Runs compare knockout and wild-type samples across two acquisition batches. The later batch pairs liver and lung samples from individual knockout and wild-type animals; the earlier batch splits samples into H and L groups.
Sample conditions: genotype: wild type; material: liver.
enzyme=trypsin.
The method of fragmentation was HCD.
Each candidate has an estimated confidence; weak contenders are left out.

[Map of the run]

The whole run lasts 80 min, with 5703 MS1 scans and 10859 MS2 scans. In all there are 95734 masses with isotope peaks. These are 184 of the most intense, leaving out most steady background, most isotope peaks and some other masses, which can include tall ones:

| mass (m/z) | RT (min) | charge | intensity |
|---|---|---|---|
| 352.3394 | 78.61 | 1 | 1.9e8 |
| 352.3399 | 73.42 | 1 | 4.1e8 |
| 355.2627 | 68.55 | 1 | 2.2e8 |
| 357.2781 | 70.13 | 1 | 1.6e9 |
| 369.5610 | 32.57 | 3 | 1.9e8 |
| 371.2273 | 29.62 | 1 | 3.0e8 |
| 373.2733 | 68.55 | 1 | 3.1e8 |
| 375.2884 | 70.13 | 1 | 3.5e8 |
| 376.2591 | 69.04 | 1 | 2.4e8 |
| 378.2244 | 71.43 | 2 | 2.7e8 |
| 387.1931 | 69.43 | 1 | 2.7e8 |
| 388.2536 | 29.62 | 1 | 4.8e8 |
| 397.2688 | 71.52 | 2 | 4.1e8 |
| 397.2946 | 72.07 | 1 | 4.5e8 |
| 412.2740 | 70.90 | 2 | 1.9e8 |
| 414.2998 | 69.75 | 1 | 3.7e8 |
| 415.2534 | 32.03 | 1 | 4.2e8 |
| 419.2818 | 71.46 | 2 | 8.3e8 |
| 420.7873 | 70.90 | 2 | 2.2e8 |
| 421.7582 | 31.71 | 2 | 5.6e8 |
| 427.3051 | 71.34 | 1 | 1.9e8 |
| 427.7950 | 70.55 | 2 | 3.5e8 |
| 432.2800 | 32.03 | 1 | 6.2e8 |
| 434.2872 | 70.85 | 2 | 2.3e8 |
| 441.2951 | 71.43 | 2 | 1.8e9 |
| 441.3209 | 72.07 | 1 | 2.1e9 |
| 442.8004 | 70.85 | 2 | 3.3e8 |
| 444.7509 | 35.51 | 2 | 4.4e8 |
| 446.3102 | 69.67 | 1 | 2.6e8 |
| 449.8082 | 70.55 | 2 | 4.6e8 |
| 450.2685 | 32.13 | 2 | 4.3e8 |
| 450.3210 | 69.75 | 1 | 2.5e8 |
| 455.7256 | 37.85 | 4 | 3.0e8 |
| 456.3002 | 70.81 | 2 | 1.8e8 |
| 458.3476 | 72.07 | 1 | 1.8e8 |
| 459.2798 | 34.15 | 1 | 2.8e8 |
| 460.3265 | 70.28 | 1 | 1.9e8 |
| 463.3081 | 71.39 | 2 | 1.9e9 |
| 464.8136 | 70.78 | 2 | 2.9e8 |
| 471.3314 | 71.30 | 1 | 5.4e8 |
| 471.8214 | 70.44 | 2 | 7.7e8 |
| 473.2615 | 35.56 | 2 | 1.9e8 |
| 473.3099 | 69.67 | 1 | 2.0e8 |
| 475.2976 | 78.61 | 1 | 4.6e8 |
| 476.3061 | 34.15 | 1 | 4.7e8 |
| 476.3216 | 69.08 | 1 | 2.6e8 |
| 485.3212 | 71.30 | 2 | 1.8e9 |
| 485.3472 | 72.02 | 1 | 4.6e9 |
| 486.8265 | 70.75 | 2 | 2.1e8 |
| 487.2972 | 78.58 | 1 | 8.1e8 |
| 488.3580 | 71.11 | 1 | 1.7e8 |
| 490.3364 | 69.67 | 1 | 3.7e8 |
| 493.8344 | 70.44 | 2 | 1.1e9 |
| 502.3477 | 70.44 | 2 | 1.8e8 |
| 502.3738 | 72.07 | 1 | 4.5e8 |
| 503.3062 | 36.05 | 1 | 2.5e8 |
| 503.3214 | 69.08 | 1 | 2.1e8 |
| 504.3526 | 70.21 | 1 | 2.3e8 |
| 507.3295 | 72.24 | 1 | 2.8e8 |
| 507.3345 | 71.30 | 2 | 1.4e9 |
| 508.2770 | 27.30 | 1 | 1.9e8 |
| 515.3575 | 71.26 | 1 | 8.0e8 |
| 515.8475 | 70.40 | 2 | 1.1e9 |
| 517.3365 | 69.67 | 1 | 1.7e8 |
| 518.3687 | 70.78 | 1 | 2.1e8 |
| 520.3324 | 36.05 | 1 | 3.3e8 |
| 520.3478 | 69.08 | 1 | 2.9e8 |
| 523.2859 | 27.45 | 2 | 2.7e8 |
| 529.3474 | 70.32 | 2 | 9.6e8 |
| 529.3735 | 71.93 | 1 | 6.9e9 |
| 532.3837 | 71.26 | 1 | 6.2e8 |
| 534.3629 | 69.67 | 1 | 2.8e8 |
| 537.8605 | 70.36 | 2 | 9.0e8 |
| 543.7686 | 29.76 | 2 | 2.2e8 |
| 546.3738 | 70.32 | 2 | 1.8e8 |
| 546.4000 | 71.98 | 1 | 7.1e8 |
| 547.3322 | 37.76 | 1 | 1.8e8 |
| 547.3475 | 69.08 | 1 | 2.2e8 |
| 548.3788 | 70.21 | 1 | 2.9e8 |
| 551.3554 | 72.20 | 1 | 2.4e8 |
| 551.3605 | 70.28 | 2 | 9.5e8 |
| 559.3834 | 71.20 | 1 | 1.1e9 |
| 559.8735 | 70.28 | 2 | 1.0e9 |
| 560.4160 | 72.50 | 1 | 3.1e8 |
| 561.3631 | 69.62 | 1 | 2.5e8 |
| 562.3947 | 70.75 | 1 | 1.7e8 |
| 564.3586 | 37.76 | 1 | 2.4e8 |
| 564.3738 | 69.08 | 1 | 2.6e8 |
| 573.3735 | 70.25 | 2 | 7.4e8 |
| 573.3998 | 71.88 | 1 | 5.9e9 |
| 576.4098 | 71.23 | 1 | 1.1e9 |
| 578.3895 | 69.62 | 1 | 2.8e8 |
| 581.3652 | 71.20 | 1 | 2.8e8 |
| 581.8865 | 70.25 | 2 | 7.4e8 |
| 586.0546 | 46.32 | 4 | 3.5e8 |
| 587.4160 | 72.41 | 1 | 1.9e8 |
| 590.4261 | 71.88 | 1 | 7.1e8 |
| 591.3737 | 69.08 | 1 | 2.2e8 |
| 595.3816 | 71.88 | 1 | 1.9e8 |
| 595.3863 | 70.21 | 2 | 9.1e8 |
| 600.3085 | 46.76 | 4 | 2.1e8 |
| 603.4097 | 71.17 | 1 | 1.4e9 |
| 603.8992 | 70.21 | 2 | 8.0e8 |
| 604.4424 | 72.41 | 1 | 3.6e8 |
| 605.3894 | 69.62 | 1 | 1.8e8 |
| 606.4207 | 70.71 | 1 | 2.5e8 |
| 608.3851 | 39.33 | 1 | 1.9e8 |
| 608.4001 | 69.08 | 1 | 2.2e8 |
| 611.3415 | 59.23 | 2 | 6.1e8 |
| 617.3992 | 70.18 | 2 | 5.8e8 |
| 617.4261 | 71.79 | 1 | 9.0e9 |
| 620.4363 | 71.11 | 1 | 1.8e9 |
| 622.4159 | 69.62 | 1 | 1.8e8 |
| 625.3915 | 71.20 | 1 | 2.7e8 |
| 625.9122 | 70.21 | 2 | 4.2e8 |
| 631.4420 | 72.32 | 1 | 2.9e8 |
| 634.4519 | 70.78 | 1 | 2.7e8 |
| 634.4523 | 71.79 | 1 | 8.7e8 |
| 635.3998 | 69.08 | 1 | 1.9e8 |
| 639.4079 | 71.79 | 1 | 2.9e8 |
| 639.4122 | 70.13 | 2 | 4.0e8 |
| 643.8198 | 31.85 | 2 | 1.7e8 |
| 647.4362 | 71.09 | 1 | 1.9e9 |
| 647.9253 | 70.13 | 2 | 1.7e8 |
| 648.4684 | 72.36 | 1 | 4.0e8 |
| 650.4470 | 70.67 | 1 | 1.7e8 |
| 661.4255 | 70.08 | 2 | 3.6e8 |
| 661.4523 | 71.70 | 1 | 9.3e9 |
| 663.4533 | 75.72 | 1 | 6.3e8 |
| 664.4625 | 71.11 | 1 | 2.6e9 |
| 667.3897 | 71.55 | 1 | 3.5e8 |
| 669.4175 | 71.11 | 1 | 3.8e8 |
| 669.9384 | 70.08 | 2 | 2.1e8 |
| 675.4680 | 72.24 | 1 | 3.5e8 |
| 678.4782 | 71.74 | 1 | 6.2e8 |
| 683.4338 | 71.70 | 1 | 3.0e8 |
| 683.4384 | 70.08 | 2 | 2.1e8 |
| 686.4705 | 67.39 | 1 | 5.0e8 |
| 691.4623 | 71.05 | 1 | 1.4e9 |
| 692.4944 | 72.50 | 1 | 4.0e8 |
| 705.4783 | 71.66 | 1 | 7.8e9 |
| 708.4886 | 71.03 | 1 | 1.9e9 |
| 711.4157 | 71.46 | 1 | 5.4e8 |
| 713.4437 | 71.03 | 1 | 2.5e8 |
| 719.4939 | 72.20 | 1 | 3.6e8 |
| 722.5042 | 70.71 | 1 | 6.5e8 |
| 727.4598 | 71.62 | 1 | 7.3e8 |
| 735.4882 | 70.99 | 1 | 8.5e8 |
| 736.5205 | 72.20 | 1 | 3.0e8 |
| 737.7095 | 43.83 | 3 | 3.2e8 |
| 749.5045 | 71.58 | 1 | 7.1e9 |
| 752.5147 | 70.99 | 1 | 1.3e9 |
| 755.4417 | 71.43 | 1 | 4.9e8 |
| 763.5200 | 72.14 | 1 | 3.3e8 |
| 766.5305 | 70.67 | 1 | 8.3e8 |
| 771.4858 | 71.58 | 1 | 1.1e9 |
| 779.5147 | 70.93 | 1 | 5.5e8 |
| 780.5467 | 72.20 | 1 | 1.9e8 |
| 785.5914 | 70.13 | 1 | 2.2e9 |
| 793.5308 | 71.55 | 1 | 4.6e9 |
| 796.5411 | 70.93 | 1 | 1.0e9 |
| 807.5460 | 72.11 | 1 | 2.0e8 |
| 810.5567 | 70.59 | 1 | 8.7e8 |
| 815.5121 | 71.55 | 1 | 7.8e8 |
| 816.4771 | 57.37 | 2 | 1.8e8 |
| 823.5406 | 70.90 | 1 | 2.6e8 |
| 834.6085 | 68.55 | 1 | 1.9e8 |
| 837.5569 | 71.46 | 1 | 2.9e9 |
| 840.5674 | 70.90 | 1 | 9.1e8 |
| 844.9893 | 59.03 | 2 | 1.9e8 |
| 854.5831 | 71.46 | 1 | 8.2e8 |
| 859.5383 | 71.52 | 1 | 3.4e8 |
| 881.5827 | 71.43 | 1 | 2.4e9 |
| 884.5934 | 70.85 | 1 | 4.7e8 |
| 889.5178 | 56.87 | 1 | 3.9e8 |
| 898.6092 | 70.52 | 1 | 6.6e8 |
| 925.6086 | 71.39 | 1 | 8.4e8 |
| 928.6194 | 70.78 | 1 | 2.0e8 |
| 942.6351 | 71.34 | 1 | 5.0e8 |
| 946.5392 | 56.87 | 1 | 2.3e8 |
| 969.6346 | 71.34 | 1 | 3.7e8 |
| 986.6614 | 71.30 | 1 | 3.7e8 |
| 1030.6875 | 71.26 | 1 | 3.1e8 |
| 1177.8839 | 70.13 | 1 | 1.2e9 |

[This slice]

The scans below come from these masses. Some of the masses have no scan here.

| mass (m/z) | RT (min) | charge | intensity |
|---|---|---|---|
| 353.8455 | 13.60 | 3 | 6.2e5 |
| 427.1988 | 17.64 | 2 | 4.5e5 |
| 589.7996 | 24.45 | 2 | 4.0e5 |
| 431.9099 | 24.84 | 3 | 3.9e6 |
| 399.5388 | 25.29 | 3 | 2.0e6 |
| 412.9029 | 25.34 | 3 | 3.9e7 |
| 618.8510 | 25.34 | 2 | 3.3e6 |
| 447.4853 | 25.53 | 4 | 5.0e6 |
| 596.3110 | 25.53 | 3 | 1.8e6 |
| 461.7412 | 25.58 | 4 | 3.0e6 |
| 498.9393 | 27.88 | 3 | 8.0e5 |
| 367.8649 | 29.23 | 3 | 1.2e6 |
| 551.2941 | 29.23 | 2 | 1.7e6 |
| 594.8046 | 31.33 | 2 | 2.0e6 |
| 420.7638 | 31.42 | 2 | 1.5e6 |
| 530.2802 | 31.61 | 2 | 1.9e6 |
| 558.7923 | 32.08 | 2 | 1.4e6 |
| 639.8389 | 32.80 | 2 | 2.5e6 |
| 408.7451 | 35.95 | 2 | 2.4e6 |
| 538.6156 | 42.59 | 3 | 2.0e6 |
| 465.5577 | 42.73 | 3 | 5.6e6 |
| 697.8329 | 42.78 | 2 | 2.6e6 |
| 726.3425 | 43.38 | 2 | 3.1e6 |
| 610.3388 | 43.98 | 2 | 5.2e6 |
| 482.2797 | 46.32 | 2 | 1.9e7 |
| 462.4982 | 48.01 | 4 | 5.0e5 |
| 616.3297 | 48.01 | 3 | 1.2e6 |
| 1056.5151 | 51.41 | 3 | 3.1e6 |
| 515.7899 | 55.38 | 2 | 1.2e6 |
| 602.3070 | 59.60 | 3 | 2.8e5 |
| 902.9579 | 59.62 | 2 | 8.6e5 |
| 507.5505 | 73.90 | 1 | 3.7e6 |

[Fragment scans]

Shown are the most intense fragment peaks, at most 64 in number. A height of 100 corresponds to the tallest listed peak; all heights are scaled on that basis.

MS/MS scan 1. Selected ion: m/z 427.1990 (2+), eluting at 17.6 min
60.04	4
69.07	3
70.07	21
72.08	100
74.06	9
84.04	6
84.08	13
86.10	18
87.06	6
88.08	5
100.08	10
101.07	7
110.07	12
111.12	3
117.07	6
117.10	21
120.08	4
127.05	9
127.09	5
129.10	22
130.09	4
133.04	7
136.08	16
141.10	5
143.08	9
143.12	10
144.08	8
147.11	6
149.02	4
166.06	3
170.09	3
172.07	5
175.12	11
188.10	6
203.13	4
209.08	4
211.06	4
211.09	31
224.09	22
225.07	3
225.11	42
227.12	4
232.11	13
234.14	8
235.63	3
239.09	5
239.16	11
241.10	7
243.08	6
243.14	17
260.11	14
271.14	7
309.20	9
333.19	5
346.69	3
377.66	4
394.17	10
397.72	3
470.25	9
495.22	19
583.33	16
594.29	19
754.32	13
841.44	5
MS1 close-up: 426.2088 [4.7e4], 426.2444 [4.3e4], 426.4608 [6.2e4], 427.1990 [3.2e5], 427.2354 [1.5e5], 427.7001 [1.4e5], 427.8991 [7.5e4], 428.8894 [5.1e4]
Peak labels:
y1: 147.11
y2: 234.14
y3: 394.17
y4: 495.22
y5: 594.29
y6: 754.32
y6 2+: 377.66
b2: 260.11
y1-H2O: 129.10
y1-NH3: 130.09
a2: 232.11
imm(S): 60.04
imm(V): 72.08
imm(T): 74.06
imm(K-NH3): 84.08
imm(C(cam)): 133.04
Suggested sequence: VC(cam)VTC(cam)SK [0.99]

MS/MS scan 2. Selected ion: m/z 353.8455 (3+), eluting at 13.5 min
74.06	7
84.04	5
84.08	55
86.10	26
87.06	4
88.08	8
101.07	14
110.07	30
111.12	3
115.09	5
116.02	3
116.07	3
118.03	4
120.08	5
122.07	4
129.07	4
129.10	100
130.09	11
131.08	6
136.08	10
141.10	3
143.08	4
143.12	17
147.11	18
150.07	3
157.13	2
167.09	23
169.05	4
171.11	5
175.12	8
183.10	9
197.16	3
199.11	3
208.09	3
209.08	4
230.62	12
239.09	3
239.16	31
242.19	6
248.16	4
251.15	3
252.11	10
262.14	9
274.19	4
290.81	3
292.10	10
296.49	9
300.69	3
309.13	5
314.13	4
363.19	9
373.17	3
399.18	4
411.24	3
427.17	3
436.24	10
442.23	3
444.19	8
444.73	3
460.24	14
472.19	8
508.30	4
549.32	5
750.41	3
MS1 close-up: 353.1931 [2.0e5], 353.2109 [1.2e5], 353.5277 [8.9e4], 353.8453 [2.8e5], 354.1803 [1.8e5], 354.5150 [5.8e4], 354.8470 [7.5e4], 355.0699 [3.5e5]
Peak labels:
y1: 147.11
y1 2+: 74.06
y2: 262.14
y3: 363.19
y4: 460.24
y4 2+: 230.62
b2: 252.11
b3: 309.13
b4: 472.19
y1-H2O: 129.10
y1-NH3: 130.09
y4-H2O: 442.23
a1: 167.09
internal PTD: 314.13
imm(K-NH3): 84.08
imm(H): 110.07
imm(Y): 136.08
Suggested sequence: (cam)-HGGYKPTDK [0.65]; H(cam)GGYKPTDK [0.10]
These differ only in where the modification sits.

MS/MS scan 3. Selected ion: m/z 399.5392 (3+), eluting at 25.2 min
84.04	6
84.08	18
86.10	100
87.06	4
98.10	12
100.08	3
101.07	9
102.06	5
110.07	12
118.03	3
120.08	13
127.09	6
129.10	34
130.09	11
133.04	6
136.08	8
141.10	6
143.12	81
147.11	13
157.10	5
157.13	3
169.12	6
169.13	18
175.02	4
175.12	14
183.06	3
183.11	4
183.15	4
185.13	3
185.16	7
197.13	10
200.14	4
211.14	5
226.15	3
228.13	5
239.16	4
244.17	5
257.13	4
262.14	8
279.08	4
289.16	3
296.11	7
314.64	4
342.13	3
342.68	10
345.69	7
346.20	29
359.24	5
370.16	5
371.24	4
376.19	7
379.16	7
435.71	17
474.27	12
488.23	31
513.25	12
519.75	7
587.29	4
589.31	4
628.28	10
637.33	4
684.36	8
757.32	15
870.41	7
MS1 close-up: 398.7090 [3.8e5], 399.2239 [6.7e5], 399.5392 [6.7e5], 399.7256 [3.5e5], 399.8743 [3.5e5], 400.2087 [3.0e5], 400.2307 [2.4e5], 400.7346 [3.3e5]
Peak labels:
y1: 175.12
y2: 289.16
y3: 376.19
y4: 513.25
y4 2+: 257.13
y5: 628.28
y5 2+: 314.64
y6: 757.32
y6 2+: 379.16
y7: 870.41
y7 2+: 435.71
b2: 228.13
b6: 684.36
y6-H2O 2+: 370.16
a1: 143.12
a2: 200.14
internal GV-CO: 129.10
internal GV: 157.10
imm(E-H2O): 84.04
imm(L/I): 86.10
imm(N): 87.06
imm(E): 102.06
imm(H): 110.07
Suggested sequence: (cam)-LGVIEDHSNR [0.70]

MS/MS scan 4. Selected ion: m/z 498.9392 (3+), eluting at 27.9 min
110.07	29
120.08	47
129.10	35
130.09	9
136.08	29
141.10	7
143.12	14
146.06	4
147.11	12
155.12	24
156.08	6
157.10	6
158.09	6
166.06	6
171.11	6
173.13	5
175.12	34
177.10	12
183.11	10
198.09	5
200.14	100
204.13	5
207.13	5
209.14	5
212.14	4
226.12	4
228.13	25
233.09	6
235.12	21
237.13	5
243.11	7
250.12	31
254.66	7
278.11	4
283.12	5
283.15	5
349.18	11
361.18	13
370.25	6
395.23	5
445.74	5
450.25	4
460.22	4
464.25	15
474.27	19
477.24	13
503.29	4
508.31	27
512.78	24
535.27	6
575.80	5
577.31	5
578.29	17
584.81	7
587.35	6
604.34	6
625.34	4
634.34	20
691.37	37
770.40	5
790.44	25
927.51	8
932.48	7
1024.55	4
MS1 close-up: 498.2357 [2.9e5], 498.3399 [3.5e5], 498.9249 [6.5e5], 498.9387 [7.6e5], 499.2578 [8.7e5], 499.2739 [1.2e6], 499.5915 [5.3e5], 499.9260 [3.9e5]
Peak labels:
y1: 175.12
y5: 503.29
y6: 604.34
y7: 691.37
y8: 790.44
y9: 927.51
y9 2+: 464.25
y10: 1024.55
y10 2+: 512.78
y12 2+: 584.81
y13 2+: 634.34
b2: 228.13
b12 2+: 575.80
y1-NH3: 158.09
y13-H2O 2+: 625.34
a2: 200.14
internal VG-CO: 129.10
internal AV-CO: 143.12
internal VG: 157.10
internal AV: 171.11
internal HV-CO: 209.14
internal PH: 235.12
internal HV: 237.13
imm(H): 110.07
Suggested sequence: (cam)-AVVGSPHVSTASAVR [0.65]

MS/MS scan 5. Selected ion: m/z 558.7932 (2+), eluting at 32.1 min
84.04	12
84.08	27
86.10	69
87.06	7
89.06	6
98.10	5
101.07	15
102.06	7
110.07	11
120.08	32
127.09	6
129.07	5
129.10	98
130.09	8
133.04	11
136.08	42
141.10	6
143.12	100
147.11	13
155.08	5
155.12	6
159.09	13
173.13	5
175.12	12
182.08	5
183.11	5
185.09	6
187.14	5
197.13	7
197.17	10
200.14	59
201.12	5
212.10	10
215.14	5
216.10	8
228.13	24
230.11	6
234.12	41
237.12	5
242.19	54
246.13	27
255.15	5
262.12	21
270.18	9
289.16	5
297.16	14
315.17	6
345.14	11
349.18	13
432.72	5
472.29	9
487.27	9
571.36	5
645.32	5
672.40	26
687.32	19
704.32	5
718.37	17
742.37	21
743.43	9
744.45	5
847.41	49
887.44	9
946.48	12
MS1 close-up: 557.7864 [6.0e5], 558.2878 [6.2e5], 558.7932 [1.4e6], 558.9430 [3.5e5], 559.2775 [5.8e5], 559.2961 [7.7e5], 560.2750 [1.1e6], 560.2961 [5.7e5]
Peak labels:
y1: 175.12
y3: 289.16
y7: 718.37
y8: 847.41
y9: 946.48
b2: 270.18
a1: 143.12
a2: 242.19
imm(E-H2O): 84.04
imm(L/I): 86.10
imm(E): 102.06
imm(C(cam)): 133.04
Suggested sequence: (cam)-LVEGC(cam)LVGGR [0.50]

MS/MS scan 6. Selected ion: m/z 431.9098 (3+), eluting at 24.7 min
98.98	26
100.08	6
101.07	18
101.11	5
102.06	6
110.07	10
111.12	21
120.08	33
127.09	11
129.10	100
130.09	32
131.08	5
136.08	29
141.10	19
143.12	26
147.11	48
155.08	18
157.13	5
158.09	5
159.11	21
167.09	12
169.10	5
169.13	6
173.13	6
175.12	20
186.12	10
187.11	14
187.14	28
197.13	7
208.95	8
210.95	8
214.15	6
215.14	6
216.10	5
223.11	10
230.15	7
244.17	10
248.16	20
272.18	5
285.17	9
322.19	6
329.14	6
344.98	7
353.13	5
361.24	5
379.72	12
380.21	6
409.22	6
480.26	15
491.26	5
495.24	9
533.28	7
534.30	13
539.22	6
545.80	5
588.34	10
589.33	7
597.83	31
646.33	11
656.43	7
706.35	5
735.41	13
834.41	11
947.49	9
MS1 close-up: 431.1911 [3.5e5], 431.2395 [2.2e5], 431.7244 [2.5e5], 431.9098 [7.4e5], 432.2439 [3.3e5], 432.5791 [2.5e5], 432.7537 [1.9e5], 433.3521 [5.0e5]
Peak labels:
y1: 147.11
y2: 248.16
y3: 361.24
y6: 656.43
y10 2+: 597.83
b2: 187.11
b7: 834.41
y1-H2O: 129.10
y1-NH3: 130.09
y2-H2O: 230.15
y9-NH3 2+: 545.80
b2-H2O: 169.10
a2: 159.11
internal SQEH(cam): 539.22
imm(Q): 101.07
imm(K): 101.11
imm(E): 102.06
imm(H): 110.07
Suggested sequence: VSQEH(cam)PVVLTK [0.65]; VSQE(cam)HPVVLTK [0.10]
These differ only in where the modification sits.

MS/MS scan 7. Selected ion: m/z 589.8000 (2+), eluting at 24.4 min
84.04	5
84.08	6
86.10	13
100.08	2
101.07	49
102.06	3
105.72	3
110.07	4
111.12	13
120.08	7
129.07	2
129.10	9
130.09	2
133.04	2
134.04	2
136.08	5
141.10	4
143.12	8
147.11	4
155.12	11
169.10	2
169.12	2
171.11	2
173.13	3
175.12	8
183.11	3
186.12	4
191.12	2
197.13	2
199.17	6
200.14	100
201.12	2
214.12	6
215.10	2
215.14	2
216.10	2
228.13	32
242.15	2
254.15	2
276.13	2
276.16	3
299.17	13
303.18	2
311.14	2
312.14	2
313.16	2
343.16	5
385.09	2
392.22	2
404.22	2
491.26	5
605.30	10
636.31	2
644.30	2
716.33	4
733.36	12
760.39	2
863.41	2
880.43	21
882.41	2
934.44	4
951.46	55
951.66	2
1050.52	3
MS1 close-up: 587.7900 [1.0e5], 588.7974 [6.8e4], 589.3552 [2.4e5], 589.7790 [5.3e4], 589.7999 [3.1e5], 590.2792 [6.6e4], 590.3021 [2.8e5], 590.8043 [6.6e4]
Peak labels:
y1: 175.12
y2: 276.16
y3: 404.22
y4: 491.26
y5: 605.30
y6: 733.36
y7: 880.43
y8: 951.46
b1: 129.07
b2: 228.13
b3: 299.17
y6-NH3: 716.33
y7-NH3: 863.41
y8-NH3: 934.44
a1: 101.07
a2: 200.14
internal VA-CO: 143.12
internal VA: 171.11
internal SQ: 216.10
internal FQ: 276.13
imm(Q-NH3): 84.04
imm(F): 120.08
Suggested sequence: (cam)-AVAFQNSQTR [0.85]

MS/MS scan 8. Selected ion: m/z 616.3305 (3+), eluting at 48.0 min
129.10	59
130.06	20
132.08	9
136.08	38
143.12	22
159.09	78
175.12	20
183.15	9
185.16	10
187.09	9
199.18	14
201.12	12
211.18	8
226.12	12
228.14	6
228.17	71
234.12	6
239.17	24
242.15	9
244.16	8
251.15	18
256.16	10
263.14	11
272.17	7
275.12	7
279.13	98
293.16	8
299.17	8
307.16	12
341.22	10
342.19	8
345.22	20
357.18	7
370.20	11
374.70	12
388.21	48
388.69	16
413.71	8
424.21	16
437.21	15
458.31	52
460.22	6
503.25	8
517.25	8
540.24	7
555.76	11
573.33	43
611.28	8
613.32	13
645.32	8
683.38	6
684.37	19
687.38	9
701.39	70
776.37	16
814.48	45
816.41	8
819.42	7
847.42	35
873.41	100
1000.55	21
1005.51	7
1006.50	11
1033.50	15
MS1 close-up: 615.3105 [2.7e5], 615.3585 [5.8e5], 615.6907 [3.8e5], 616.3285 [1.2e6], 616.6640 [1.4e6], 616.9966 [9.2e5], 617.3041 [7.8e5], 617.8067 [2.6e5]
Peak labels:
y1: 175.12
y3: 345.22
y4: 458.31
y5: 573.33
y6: 701.39
y7: 814.48
y8: 1000.55
b2: 251.15
b3: 388.21
b5: 613.32
b5 2+: 307.16
b6 2+: 388.69
b7: 847.42
b7 2+: 424.21
b8: 1033.50
b8 2+: 517.25
y6-H2O: 683.38
y6-NH3: 684.37
y6-H2O 2+: 342.19
b3-H2O: 370.20
a7: 819.42
internal PQ: 226.12
internal LQ: 242.15
internal HH: 275.12
internal LQD: 357.18
internal PQYA: 460.22
imm(Y): 136.08
imm(W): 159.09
Suggested sequence: IHHPQYAWLQDLGLR [0.99]

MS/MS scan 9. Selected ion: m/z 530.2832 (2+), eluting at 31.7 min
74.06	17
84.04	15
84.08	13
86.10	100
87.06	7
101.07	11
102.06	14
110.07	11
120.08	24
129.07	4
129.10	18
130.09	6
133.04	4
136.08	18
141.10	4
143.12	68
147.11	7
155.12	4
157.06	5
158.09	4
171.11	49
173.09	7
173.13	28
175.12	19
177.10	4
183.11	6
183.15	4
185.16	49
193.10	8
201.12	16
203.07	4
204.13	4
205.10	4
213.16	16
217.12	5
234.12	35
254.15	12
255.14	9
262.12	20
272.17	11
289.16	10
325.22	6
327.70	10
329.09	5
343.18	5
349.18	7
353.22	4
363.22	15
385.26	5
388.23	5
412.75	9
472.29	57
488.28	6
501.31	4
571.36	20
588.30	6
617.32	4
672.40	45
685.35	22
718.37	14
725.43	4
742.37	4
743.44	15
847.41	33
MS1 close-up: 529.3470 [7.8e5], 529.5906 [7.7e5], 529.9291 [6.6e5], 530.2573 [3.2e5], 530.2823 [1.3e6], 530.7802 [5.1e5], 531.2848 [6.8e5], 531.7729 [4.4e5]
Peak labels:
y1: 175.12
y3: 289.16
y4: 388.23
y5: 501.31
y7: 718.37
y8: 847.41
b2: 213.16
y1-NH3: 158.09
a2: 185.16
imm(E-H2O): 84.04
imm(L/I): 86.10
imm(E): 102.06
imm(C(cam)): 133.04
Suggested sequence: LVEGC(cam)LVGGR [0.99]

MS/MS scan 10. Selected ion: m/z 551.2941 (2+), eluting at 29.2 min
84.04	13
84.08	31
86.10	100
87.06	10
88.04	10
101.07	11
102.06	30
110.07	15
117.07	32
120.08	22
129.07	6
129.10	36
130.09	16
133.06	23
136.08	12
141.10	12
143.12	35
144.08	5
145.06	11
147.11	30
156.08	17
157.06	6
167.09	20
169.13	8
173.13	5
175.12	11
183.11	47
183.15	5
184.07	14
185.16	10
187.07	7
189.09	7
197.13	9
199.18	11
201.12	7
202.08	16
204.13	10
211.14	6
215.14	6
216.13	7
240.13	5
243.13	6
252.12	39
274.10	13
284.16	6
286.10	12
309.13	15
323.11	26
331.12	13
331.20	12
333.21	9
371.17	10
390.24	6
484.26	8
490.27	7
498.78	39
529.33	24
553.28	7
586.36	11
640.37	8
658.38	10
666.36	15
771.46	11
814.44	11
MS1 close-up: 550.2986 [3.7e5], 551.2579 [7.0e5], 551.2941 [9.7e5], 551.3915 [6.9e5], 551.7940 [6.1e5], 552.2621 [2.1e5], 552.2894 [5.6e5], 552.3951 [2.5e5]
Peak labels:
y1: 147.11
y3: 333.21
y5: 529.33
y6: 658.38
y7: 771.46
b1: 145.06
b2: 202.08
b3: 331.12
y1-H2O: 129.10
y1-NH3: 130.09
y6-H2O: 640.37
b2-H2O: 184.07
a1: 117.07
internal PVS: 284.16
imm(E-H2O): 84.04
imm(K-NH3): 84.08
imm(L/I): 86.10
imm(E): 102.06
Suggested sequence: (cam)-SGEIEPVSVK [0.85]

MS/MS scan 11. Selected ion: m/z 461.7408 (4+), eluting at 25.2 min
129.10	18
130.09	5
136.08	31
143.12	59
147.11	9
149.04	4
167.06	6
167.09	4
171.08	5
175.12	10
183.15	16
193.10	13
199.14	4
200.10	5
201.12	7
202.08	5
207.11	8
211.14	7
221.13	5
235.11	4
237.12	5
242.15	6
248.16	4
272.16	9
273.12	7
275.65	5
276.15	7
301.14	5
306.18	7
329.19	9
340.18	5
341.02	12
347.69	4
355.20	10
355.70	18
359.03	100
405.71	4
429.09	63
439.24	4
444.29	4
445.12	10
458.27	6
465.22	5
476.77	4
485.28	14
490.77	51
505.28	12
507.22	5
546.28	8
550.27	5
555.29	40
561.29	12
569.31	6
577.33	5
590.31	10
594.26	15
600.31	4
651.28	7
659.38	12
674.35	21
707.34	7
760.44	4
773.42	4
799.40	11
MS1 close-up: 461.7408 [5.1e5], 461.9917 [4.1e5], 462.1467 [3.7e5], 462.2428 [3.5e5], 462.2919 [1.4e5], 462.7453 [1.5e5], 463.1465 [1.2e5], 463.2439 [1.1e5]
Peak labels:
y1: 147.11
y2: 248.16
y5: 600.31
y7: 799.40
y9 2+: 505.28
b5: 465.22
b6: 594.26
b7: 707.34
y1-H2O: 129.10
y1-NH3: 130.09
b11-NH3 2+: 550.27
Suggested sequence: GQHAAEIQPLAQSH(cam)ATK [0.40]

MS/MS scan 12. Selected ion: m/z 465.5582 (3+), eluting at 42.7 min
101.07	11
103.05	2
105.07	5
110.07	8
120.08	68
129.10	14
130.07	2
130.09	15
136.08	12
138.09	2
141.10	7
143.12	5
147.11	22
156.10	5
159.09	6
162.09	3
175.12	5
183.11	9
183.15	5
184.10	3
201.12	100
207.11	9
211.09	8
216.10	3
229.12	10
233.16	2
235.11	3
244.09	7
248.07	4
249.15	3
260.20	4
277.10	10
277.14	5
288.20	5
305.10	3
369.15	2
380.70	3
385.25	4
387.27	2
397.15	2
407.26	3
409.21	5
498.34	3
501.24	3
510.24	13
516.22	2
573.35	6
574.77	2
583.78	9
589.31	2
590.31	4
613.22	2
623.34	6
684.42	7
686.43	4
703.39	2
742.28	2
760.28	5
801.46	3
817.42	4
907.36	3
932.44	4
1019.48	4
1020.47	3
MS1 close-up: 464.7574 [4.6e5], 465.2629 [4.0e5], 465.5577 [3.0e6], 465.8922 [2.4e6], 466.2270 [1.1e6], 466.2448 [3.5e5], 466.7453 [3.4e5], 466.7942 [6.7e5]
Peak labels:
y1: 147.11
y2: 260.20
y3: 407.26
y5: 623.34
y6 2+: 380.70
y7: 817.42
y7 2+: 409.21
y8: 932.44
y9: 1019.48
y9 2+: 510.24
y10 2+: 583.78
b2: 229.12
y1-H2O: 129.10
y1-NH3: 130.09
y9-H2O 2+: 501.24
y10-H2O 2+: 574.77
a2: 201.12
internal FS-CO: 207.11
internal FS: 235.11
internal SDGH: 397.15
imm(H): 110.07
imm(F): 120.08
Suggested sequence: DLFSDGHSEFLK [0.99]

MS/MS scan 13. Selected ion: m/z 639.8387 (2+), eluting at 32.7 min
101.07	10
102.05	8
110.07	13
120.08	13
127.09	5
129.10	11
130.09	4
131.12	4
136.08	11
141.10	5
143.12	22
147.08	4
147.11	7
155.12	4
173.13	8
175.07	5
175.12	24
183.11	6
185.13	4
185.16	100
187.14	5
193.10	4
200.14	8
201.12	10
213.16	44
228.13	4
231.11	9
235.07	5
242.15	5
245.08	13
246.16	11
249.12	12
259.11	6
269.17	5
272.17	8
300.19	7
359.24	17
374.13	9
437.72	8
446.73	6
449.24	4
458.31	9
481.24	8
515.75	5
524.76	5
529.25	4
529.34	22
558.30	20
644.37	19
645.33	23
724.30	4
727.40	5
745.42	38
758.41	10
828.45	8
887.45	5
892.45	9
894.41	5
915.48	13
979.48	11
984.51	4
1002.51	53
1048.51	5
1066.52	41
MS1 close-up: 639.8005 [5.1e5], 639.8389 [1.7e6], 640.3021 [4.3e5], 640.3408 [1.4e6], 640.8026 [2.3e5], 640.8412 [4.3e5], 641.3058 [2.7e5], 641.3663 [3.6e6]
Peak labels:
y1: 175.12
y2: 246.16
y3: 359.24
y4: 458.31
y5: 529.34
y6: 644.37
y7: 745.42
y8: 892.45
y8 2+: 446.73
y9: 979.48
y10: 1066.52
b2: 213.16
b3: 300.19
y7-H2O: 727.40
y8-CH4SO: 828.45
y8-H2O 2+: 437.72
y9-CH4SO: 915.48
y9-H2O 2+: 481.24
y10-CH4SO: 1002.51
y10-H2O: 1048.51
y10-H2O 2+: 524.76
a2: 185.16
internal SS-CO: 147.08
internal LS-CO: 173.13
internal SS: 175.07
internal LS-H2O: 183.11
internal LA: 185.13
internal LS: 201.12
internal SM(ox): 235.07
Suggested sequence: VLSSM(ox)TDAVLAR [0.99]

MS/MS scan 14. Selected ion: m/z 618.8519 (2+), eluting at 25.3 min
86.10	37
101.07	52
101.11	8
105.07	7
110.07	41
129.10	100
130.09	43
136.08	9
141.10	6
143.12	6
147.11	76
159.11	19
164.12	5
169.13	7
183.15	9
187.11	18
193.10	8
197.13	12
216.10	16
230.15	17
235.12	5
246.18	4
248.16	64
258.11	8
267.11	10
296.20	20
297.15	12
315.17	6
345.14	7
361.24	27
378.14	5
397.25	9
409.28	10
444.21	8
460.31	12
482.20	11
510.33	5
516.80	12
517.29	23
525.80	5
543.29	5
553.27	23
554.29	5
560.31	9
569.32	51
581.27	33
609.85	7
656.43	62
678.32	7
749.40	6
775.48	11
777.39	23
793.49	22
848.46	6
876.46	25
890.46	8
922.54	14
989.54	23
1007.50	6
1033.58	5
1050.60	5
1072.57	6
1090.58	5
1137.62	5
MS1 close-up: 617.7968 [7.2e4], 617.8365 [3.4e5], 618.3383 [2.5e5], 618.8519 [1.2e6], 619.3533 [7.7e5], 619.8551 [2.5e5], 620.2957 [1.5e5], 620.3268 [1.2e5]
Peak labels:
y1: 147.11
y2: 248.16
y3: 361.24
y4: 460.31
y6: 656.43
y7: 793.49
y7 2+: 397.25
y8: 922.54
y9: 1050.60
y9 2+: 525.80
y10: 1137.62
y10 2+: 569.32
b2: 187.11
b3: 315.17
b4: 444.21
b5: 581.27
b6: 678.32
b7: 777.39
b8: 876.46
b9: 989.54
b10: 1090.58
y1-H2O: 129.10
y1-NH3: 130.09
y2-H2O: 230.15
y7-H2O: 775.48
y9-H2O 2+: 516.80
y9-NH3 2+: 517.29
y10-H2O 2+: 560.31
b3-H2O: 297.15
b10-H2O: 1072.57
a2: 159.11
a5: 553.27
a7: 749.40
a8: 848.46
prec-H2O 2+: 609.85
internal PV-CO: 169.13
internal PV: 197.13
internal SQ: 216.10
internal HP: 235.12
internal QE: 258.11
internal EH: 267.11
internal PVV: 296.20
internal SQE: 345.14
internal PVVL: 409.28
internal SQEH: 482.20
internal PVVLT: 510.33
imm(L/I): 86.10
imm(Q): 101.07
imm(K): 101.11
imm(H): 110.07
Suggested sequence: VSQEHPVVLTK [0.99]

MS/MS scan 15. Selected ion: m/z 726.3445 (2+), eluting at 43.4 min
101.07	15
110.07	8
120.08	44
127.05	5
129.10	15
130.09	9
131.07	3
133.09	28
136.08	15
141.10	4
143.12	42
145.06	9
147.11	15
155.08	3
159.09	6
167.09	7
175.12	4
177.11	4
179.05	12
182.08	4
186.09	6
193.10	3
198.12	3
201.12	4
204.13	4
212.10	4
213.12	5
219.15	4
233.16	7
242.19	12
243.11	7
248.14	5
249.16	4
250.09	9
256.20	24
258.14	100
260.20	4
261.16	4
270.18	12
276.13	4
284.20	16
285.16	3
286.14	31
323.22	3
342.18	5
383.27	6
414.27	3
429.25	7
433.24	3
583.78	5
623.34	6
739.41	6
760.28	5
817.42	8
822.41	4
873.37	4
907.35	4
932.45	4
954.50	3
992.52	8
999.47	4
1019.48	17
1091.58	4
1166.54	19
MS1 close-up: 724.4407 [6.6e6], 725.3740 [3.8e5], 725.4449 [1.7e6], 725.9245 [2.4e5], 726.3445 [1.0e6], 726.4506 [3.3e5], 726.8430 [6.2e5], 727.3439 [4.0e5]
Compared with scan 12, the neutral mass is about 57.02 Da heavier. Shared peaks include scan 12's y1, y2, y5, y7, y8, y9 and y10 2+. Shifted by that mass: scan 12's b2 to 286.14.
Peak labels:
y1: 147.11
y2: 260.20
y5: 623.34
y7: 817.42
y8: 932.45
y9: 1019.48
y10: 1166.54
y10 2+: 583.78
b2: 286.14
y1-H2O: 129.10
y1-NH3: 130.09
y2-H2O: 242.19
a1: 145.06
a2: 258.14
internal LF-CO: 233.16
internal LF: 261.16
imm(H): 110.07
imm(F): 120.08
Suggested sequence: (cam)-DLFSDGHSEFLK [0.65]

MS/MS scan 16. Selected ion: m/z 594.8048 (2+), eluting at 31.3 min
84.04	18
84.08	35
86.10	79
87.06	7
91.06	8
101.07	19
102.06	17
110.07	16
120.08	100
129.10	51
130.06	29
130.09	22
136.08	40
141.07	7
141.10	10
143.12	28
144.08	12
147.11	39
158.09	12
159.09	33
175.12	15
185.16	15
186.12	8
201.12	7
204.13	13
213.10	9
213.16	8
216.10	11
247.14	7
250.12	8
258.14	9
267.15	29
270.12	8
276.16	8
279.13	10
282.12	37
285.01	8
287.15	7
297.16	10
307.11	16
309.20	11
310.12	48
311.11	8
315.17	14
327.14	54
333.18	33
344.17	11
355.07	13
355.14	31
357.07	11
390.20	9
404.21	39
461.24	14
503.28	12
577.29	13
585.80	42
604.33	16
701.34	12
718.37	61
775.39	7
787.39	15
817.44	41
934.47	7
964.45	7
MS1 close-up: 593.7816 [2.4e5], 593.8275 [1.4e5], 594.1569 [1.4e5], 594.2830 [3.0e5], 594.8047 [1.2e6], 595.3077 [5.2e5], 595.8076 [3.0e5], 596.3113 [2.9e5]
Peak labels: no assignments
Suggested sequence: none found

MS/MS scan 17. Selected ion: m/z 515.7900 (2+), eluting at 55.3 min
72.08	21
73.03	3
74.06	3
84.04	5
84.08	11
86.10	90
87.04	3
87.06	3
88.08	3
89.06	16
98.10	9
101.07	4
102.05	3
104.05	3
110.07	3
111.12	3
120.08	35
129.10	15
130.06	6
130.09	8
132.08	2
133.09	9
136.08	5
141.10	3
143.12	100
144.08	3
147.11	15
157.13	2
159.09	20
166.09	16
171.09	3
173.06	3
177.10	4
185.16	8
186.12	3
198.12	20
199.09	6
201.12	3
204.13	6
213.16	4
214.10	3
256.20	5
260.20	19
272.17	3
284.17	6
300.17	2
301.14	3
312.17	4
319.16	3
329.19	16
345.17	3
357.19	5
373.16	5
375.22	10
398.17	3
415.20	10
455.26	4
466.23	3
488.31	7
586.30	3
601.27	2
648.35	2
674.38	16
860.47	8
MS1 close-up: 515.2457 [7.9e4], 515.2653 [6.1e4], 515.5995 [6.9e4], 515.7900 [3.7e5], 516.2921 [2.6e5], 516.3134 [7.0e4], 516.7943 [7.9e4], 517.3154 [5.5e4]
Peak labels:
y1: 147.11
y2: 260.20
y3: 375.22
y4: 488.31
y5: 674.38
y6: 860.47
b2: 357.19
y1-H2O: 129.10
y1-NH3: 130.09
a1: 143.12
a2: 329.19
internal WL-CO: 272.17
internal WL: 300.17
internal WW-CO: 345.17
internal WW: 373.16
internal WLD: 415.20
imm(K-NH3): 84.08
imm(L/I): 86.10
imm(W): 159.09
Suggested sequence: (cam)-LWWLDLK [0.90]

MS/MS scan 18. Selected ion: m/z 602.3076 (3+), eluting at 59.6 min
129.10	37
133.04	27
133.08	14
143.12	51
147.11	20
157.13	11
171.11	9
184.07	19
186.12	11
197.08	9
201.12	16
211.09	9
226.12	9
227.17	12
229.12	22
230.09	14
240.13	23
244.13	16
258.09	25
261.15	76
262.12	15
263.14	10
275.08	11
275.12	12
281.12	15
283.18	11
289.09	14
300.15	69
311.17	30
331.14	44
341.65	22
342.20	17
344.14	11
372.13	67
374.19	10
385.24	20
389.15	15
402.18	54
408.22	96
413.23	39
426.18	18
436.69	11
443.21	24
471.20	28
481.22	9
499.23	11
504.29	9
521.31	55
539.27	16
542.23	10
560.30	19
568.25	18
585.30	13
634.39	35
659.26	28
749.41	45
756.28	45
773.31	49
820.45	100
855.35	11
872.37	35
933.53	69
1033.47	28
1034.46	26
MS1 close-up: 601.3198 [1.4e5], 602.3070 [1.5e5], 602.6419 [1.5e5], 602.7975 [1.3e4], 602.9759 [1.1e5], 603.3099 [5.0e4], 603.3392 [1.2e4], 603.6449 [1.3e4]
Peak labels:
y1: 147.11
y2: 261.15
y3: 408.22
y4: 521.31
y5: 634.39
y6: 749.41
y7: 820.45
y8: 933.53
b2: 171.11
b3: 331.14
b4: 402.18
b5: 499.23
b6: 659.26
b7: 773.31
b8: 872.37
y1-H2O: 129.10
y2-NH3: 244.13
b5-H2O: 481.22
b7-NH3: 756.28
b8-NH3: 855.35
a2: 143.12
a4: 374.19
internal DI-CO: 201.12
internal IL: 227.17
internal DI: 229.12
internal PC(cam)-CO: 230.09
internal PC(cam): 258.09
internal FN: 262.12
internal C(cam)N: 275.08
internal GC(cam)A: 289.09
internal IAD: 300.15
internal DIL: 342.20
internal PC(cam)N: 372.13
internal PC(cam)NV: 471.20
imm(C(cam)): 133.04
Suggested sequence: IGC(cam)APC(cam)NVIADILFNK [0.99]

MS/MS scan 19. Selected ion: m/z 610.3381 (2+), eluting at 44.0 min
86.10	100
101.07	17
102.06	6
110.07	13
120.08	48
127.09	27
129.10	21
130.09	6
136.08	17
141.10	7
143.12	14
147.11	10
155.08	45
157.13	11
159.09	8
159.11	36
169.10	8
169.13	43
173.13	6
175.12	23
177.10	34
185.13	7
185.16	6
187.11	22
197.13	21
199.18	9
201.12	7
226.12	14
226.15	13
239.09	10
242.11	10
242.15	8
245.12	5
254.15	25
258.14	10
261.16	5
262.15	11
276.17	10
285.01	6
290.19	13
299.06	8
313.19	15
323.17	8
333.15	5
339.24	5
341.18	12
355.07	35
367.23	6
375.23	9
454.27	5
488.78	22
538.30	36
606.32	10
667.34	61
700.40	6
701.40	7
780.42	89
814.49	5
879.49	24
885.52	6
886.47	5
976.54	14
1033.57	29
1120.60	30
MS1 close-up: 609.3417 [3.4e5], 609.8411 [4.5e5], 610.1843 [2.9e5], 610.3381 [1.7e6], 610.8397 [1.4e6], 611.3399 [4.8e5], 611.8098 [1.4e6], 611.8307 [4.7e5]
Peak labels:
y1: 175.12
y2: 262.15
y3: 375.23
y4: 538.30
y5: 667.34
y6: 780.42
y7: 879.49
y8: 976.54
y8 2+: 488.78
y9: 1033.57
y10: 1120.60
b2: 187.11
b4: 341.18
y2-NH3: 245.12
b2-H2O: 169.10
b3-H2O: 226.12
b4-H2O: 323.17
a2: 159.11
a4: 313.19
internal GP-CO: 127.09
internal GP: 155.08
internal PV-CO: 169.13
internal LS-CO: 173.13
internal PV: 197.13
internal LS: 201.12
internal SGP: 242.11
internal GPV: 254.15
internal GPVL: 367.23
imm(L/I): 86.10
imm(E): 102.06
imm(Y): 136.08
Suggested sequence: VSGPVLEYLSR [0.99]

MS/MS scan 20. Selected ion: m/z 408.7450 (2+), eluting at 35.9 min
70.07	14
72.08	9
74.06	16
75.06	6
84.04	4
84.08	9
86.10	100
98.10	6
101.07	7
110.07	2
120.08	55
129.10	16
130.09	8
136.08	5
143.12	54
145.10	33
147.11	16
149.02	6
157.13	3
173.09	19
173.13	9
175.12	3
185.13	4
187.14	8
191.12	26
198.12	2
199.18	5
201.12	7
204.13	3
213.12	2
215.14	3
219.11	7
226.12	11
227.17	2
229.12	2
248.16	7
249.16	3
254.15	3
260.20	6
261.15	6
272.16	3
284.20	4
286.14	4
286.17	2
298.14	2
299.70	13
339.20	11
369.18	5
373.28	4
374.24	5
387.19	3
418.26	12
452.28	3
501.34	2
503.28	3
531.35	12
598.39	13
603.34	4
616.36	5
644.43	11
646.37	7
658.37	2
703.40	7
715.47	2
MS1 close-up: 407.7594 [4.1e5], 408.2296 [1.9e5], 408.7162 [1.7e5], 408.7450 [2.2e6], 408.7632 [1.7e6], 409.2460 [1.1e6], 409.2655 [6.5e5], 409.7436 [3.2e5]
Peak labels:
y1: 147.11
y2: 204.13
y3: 261.15
y4: 374.24
y5: 503.28
y6: 616.36
y7: 703.40
b2: 201.12
y1-H2O: 129.10
y1-NH3: 130.09
a2: 173.13
imm(E-H2O): 84.04
imm(K-NH3): 84.08
imm(L/I): 86.10
Suggested sequence: LSLELGGK [0.85]

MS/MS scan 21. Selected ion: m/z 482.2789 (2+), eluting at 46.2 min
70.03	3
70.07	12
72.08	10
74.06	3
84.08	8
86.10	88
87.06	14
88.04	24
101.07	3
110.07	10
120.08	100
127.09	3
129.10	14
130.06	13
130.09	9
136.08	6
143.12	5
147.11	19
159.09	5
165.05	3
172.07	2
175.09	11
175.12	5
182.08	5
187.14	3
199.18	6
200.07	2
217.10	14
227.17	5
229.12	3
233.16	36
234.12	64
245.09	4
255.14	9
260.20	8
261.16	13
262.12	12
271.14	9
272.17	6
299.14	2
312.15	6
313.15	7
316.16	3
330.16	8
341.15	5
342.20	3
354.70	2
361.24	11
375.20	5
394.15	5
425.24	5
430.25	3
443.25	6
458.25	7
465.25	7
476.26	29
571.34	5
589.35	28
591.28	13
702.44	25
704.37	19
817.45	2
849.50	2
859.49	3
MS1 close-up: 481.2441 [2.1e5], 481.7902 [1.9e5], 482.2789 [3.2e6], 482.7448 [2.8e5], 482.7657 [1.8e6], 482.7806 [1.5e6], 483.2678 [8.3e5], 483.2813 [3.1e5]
Peak labels:
y1: 147.11
y2: 260.20
y3: 361.24
y5: 589.35
y6: 702.44
y7: 849.50
b2: 262.12
b3: 375.20
y1-H2O: 129.10
y1-NH3: 130.09
y5-H2O: 571.34
b2-NH3: 245.09
a1: 87.06
a2: 234.12
internal LL-CO: 199.18
internal LL: 227.17
internal LD: 229.12
internal FL-CO: 233.16
internal FL: 261.16
internal LDT-H2O: 312.15
internal LDT: 330.16
internal LLD: 342.20
internal LLDT: 443.25
imm(T): 74.06
imm(K-NH3): 84.08
imm(L/I): 86.10
imm(D): 88.04
imm(F): 120.08
Suggested sequence: NFLLDTLK [0.99]

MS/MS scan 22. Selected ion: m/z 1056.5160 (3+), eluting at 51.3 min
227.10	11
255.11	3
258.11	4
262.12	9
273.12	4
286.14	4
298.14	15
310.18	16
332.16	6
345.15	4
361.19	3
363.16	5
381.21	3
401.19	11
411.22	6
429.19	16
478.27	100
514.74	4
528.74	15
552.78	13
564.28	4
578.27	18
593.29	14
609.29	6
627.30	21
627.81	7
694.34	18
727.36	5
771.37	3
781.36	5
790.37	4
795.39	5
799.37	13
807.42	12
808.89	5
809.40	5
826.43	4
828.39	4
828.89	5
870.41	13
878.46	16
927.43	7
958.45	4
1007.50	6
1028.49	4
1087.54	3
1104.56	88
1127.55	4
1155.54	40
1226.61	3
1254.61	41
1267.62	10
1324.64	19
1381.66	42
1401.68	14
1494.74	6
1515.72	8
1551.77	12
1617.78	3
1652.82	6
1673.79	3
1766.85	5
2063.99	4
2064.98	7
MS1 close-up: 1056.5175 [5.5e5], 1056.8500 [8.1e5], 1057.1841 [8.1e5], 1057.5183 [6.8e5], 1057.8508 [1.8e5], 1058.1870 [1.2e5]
Peak labels:
y2: 310.18
y3: 381.21
y4: 478.27
y5: 593.29
y6: 694.34
y7: 807.42
y8: 878.46
y9: 1007.50
y10: 1104.56
y10 2+: 552.78
y11: 1267.62
y12: 1324.64
y13: 1381.66
y14: 1494.74
y15: 1551.77
y16: 1652.82
y17: 1766.85
b4: 429.19
b8: 799.37
b9: 870.41
b10: 927.43
b11 2+: 528.74
b12: 1155.54
b12 2+: 578.27
b13: 1254.61
b13 2+: 627.81
b14: 1401.68
b15: 1515.72
b16 2+: 808.89
b17: 1673.79
b21: 2063.99
b8-H2O: 781.36
b17-H2O 2+: 828.39
b17-NH3 2+: 828.89
a4: 401.19
a12: 1127.55
a13: 1226.61
internal PE: 227.10
internal NTG-H2O: 255.11
internal AGE: 258.11
internal FN: 262.12
internal NTG: 273.12
internal GEV: 286.14
internal PEA: 298.14
internal PAY: 332.16
internal FNT-H2O: 345.15
internal VFN: 361.19
internal FNT: 363.16
internal PEAL: 411.22
internal PEALTD: 627.30
b21 13C: 2064.98
Suggested sequence: SFGHPSSVAGEVVFNTGLGGYPEALTDPAYK [0.99]

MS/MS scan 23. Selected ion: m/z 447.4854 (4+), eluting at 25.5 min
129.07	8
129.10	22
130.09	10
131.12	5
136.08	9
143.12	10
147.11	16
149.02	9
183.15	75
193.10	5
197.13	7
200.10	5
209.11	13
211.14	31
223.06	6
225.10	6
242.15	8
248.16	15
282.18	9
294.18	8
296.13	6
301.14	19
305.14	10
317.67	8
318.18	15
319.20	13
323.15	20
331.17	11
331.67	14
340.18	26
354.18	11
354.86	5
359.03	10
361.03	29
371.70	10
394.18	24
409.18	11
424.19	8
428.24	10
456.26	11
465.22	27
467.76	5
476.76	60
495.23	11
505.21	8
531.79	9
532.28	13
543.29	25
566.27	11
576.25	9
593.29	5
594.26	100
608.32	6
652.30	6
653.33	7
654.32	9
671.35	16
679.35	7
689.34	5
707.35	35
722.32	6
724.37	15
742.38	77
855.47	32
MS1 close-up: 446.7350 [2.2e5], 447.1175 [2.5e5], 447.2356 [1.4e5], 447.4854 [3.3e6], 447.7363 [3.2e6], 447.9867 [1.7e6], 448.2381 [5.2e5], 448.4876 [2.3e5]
Peak labels:
y1: 147.11
y2: 248.16
y3: 319.20
y4: 456.26
y5: 543.29
y6: 671.35
y7: 742.38
y7 2+: 371.70
y8: 855.47
y8 2+: 428.24
y9 2+: 476.76
y9 3+: 318.18
b3: 323.15
b4: 394.18
b5: 465.22
b6: 594.26
b7: 707.35
b7 2+: 354.18
y1-H2O: 129.10
y1-NH3: 130.09
y6-H2O: 653.33
y6-NH3: 654.32
y7-H2O: 724.37
y9-H2O 2+: 467.76
y10-H2O 2+: 531.79
y10-NH3 2+: 532.28
b3-H2O: 305.14
b6-H2O: 576.25
b7-H2O: 689.34
a6: 566.27
a7: 679.35
internal PL-CO: 183.15
internal AQ: 200.10
internal PL: 211.14
internal SH: 225.10
internal IQ: 242.15
internal PLA: 282.18
internal SHA: 296.13
internal HAAE: 409.18
internal AQSH: 424.19
Suggested sequence: GQHAAEIQPLAQSHATK [0.99]

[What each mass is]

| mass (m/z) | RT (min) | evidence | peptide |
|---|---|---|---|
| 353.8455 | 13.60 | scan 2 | (cam)-HGGYKPTDK (uncertain) |
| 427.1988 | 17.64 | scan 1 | VC(cam)VTC(cam)SK |
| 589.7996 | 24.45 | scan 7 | (cam)-AVAFQNSQTR |
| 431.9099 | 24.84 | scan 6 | VSQEH(cam)PVVLTK (uncertain) |
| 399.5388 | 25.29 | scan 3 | (cam)-LGVIEDHSNR (uncertain) |
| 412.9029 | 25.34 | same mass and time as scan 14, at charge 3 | VSQEHPVVLTK |
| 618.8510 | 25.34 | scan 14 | VSQEHPVVLTK |
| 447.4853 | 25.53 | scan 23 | GQHAAEIQPLAQSHATK |
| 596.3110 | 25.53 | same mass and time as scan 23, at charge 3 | GQHAAEIQPLAQSHATK |
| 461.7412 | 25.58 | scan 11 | GQHAAEIQPLAQSH(cam)ATK (only a guess) |
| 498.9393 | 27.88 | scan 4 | (cam)-AVVGSPHVSTASAVR (uncertain) |
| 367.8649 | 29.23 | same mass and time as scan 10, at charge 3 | (cam)-SGEIEPVSVK |
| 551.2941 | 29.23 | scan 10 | (cam)-SGEIEPVSVK |
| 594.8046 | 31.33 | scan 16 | unknown |
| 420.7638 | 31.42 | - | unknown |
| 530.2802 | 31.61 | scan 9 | LVEGC(cam)LVGGR |
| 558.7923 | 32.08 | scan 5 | (cam)-LVEGC(cam)LVGGR (uncertain) |
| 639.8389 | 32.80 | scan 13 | VLSSM(ox)TDAVLAR |
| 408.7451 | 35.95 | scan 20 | LSLELGGK |
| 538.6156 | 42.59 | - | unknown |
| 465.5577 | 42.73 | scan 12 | DLFSDGHSEFLK |
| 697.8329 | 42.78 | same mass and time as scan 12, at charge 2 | DLFSDGHSEFLK |
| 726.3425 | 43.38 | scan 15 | (cam)-DLFSDGHSEFLK (uncertain) |
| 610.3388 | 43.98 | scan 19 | VSGPVLEYLSR |
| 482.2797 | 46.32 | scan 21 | NFLLDTLK |
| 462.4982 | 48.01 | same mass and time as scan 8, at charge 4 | IHHPQYAWLQDLGLR |
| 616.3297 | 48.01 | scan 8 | IHHPQYAWLQDLGLR |
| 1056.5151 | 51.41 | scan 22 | SFGHPSSVAGEVVFNTGLGGYPEALTDPAYK |
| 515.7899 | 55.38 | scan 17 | (cam)-LWWLDLK |
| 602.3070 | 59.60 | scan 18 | IGC(cam)APC(cam)NVIADILFNK |
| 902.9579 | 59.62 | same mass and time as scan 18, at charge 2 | IGC(cam)APC(cam)NVIADILFNK |
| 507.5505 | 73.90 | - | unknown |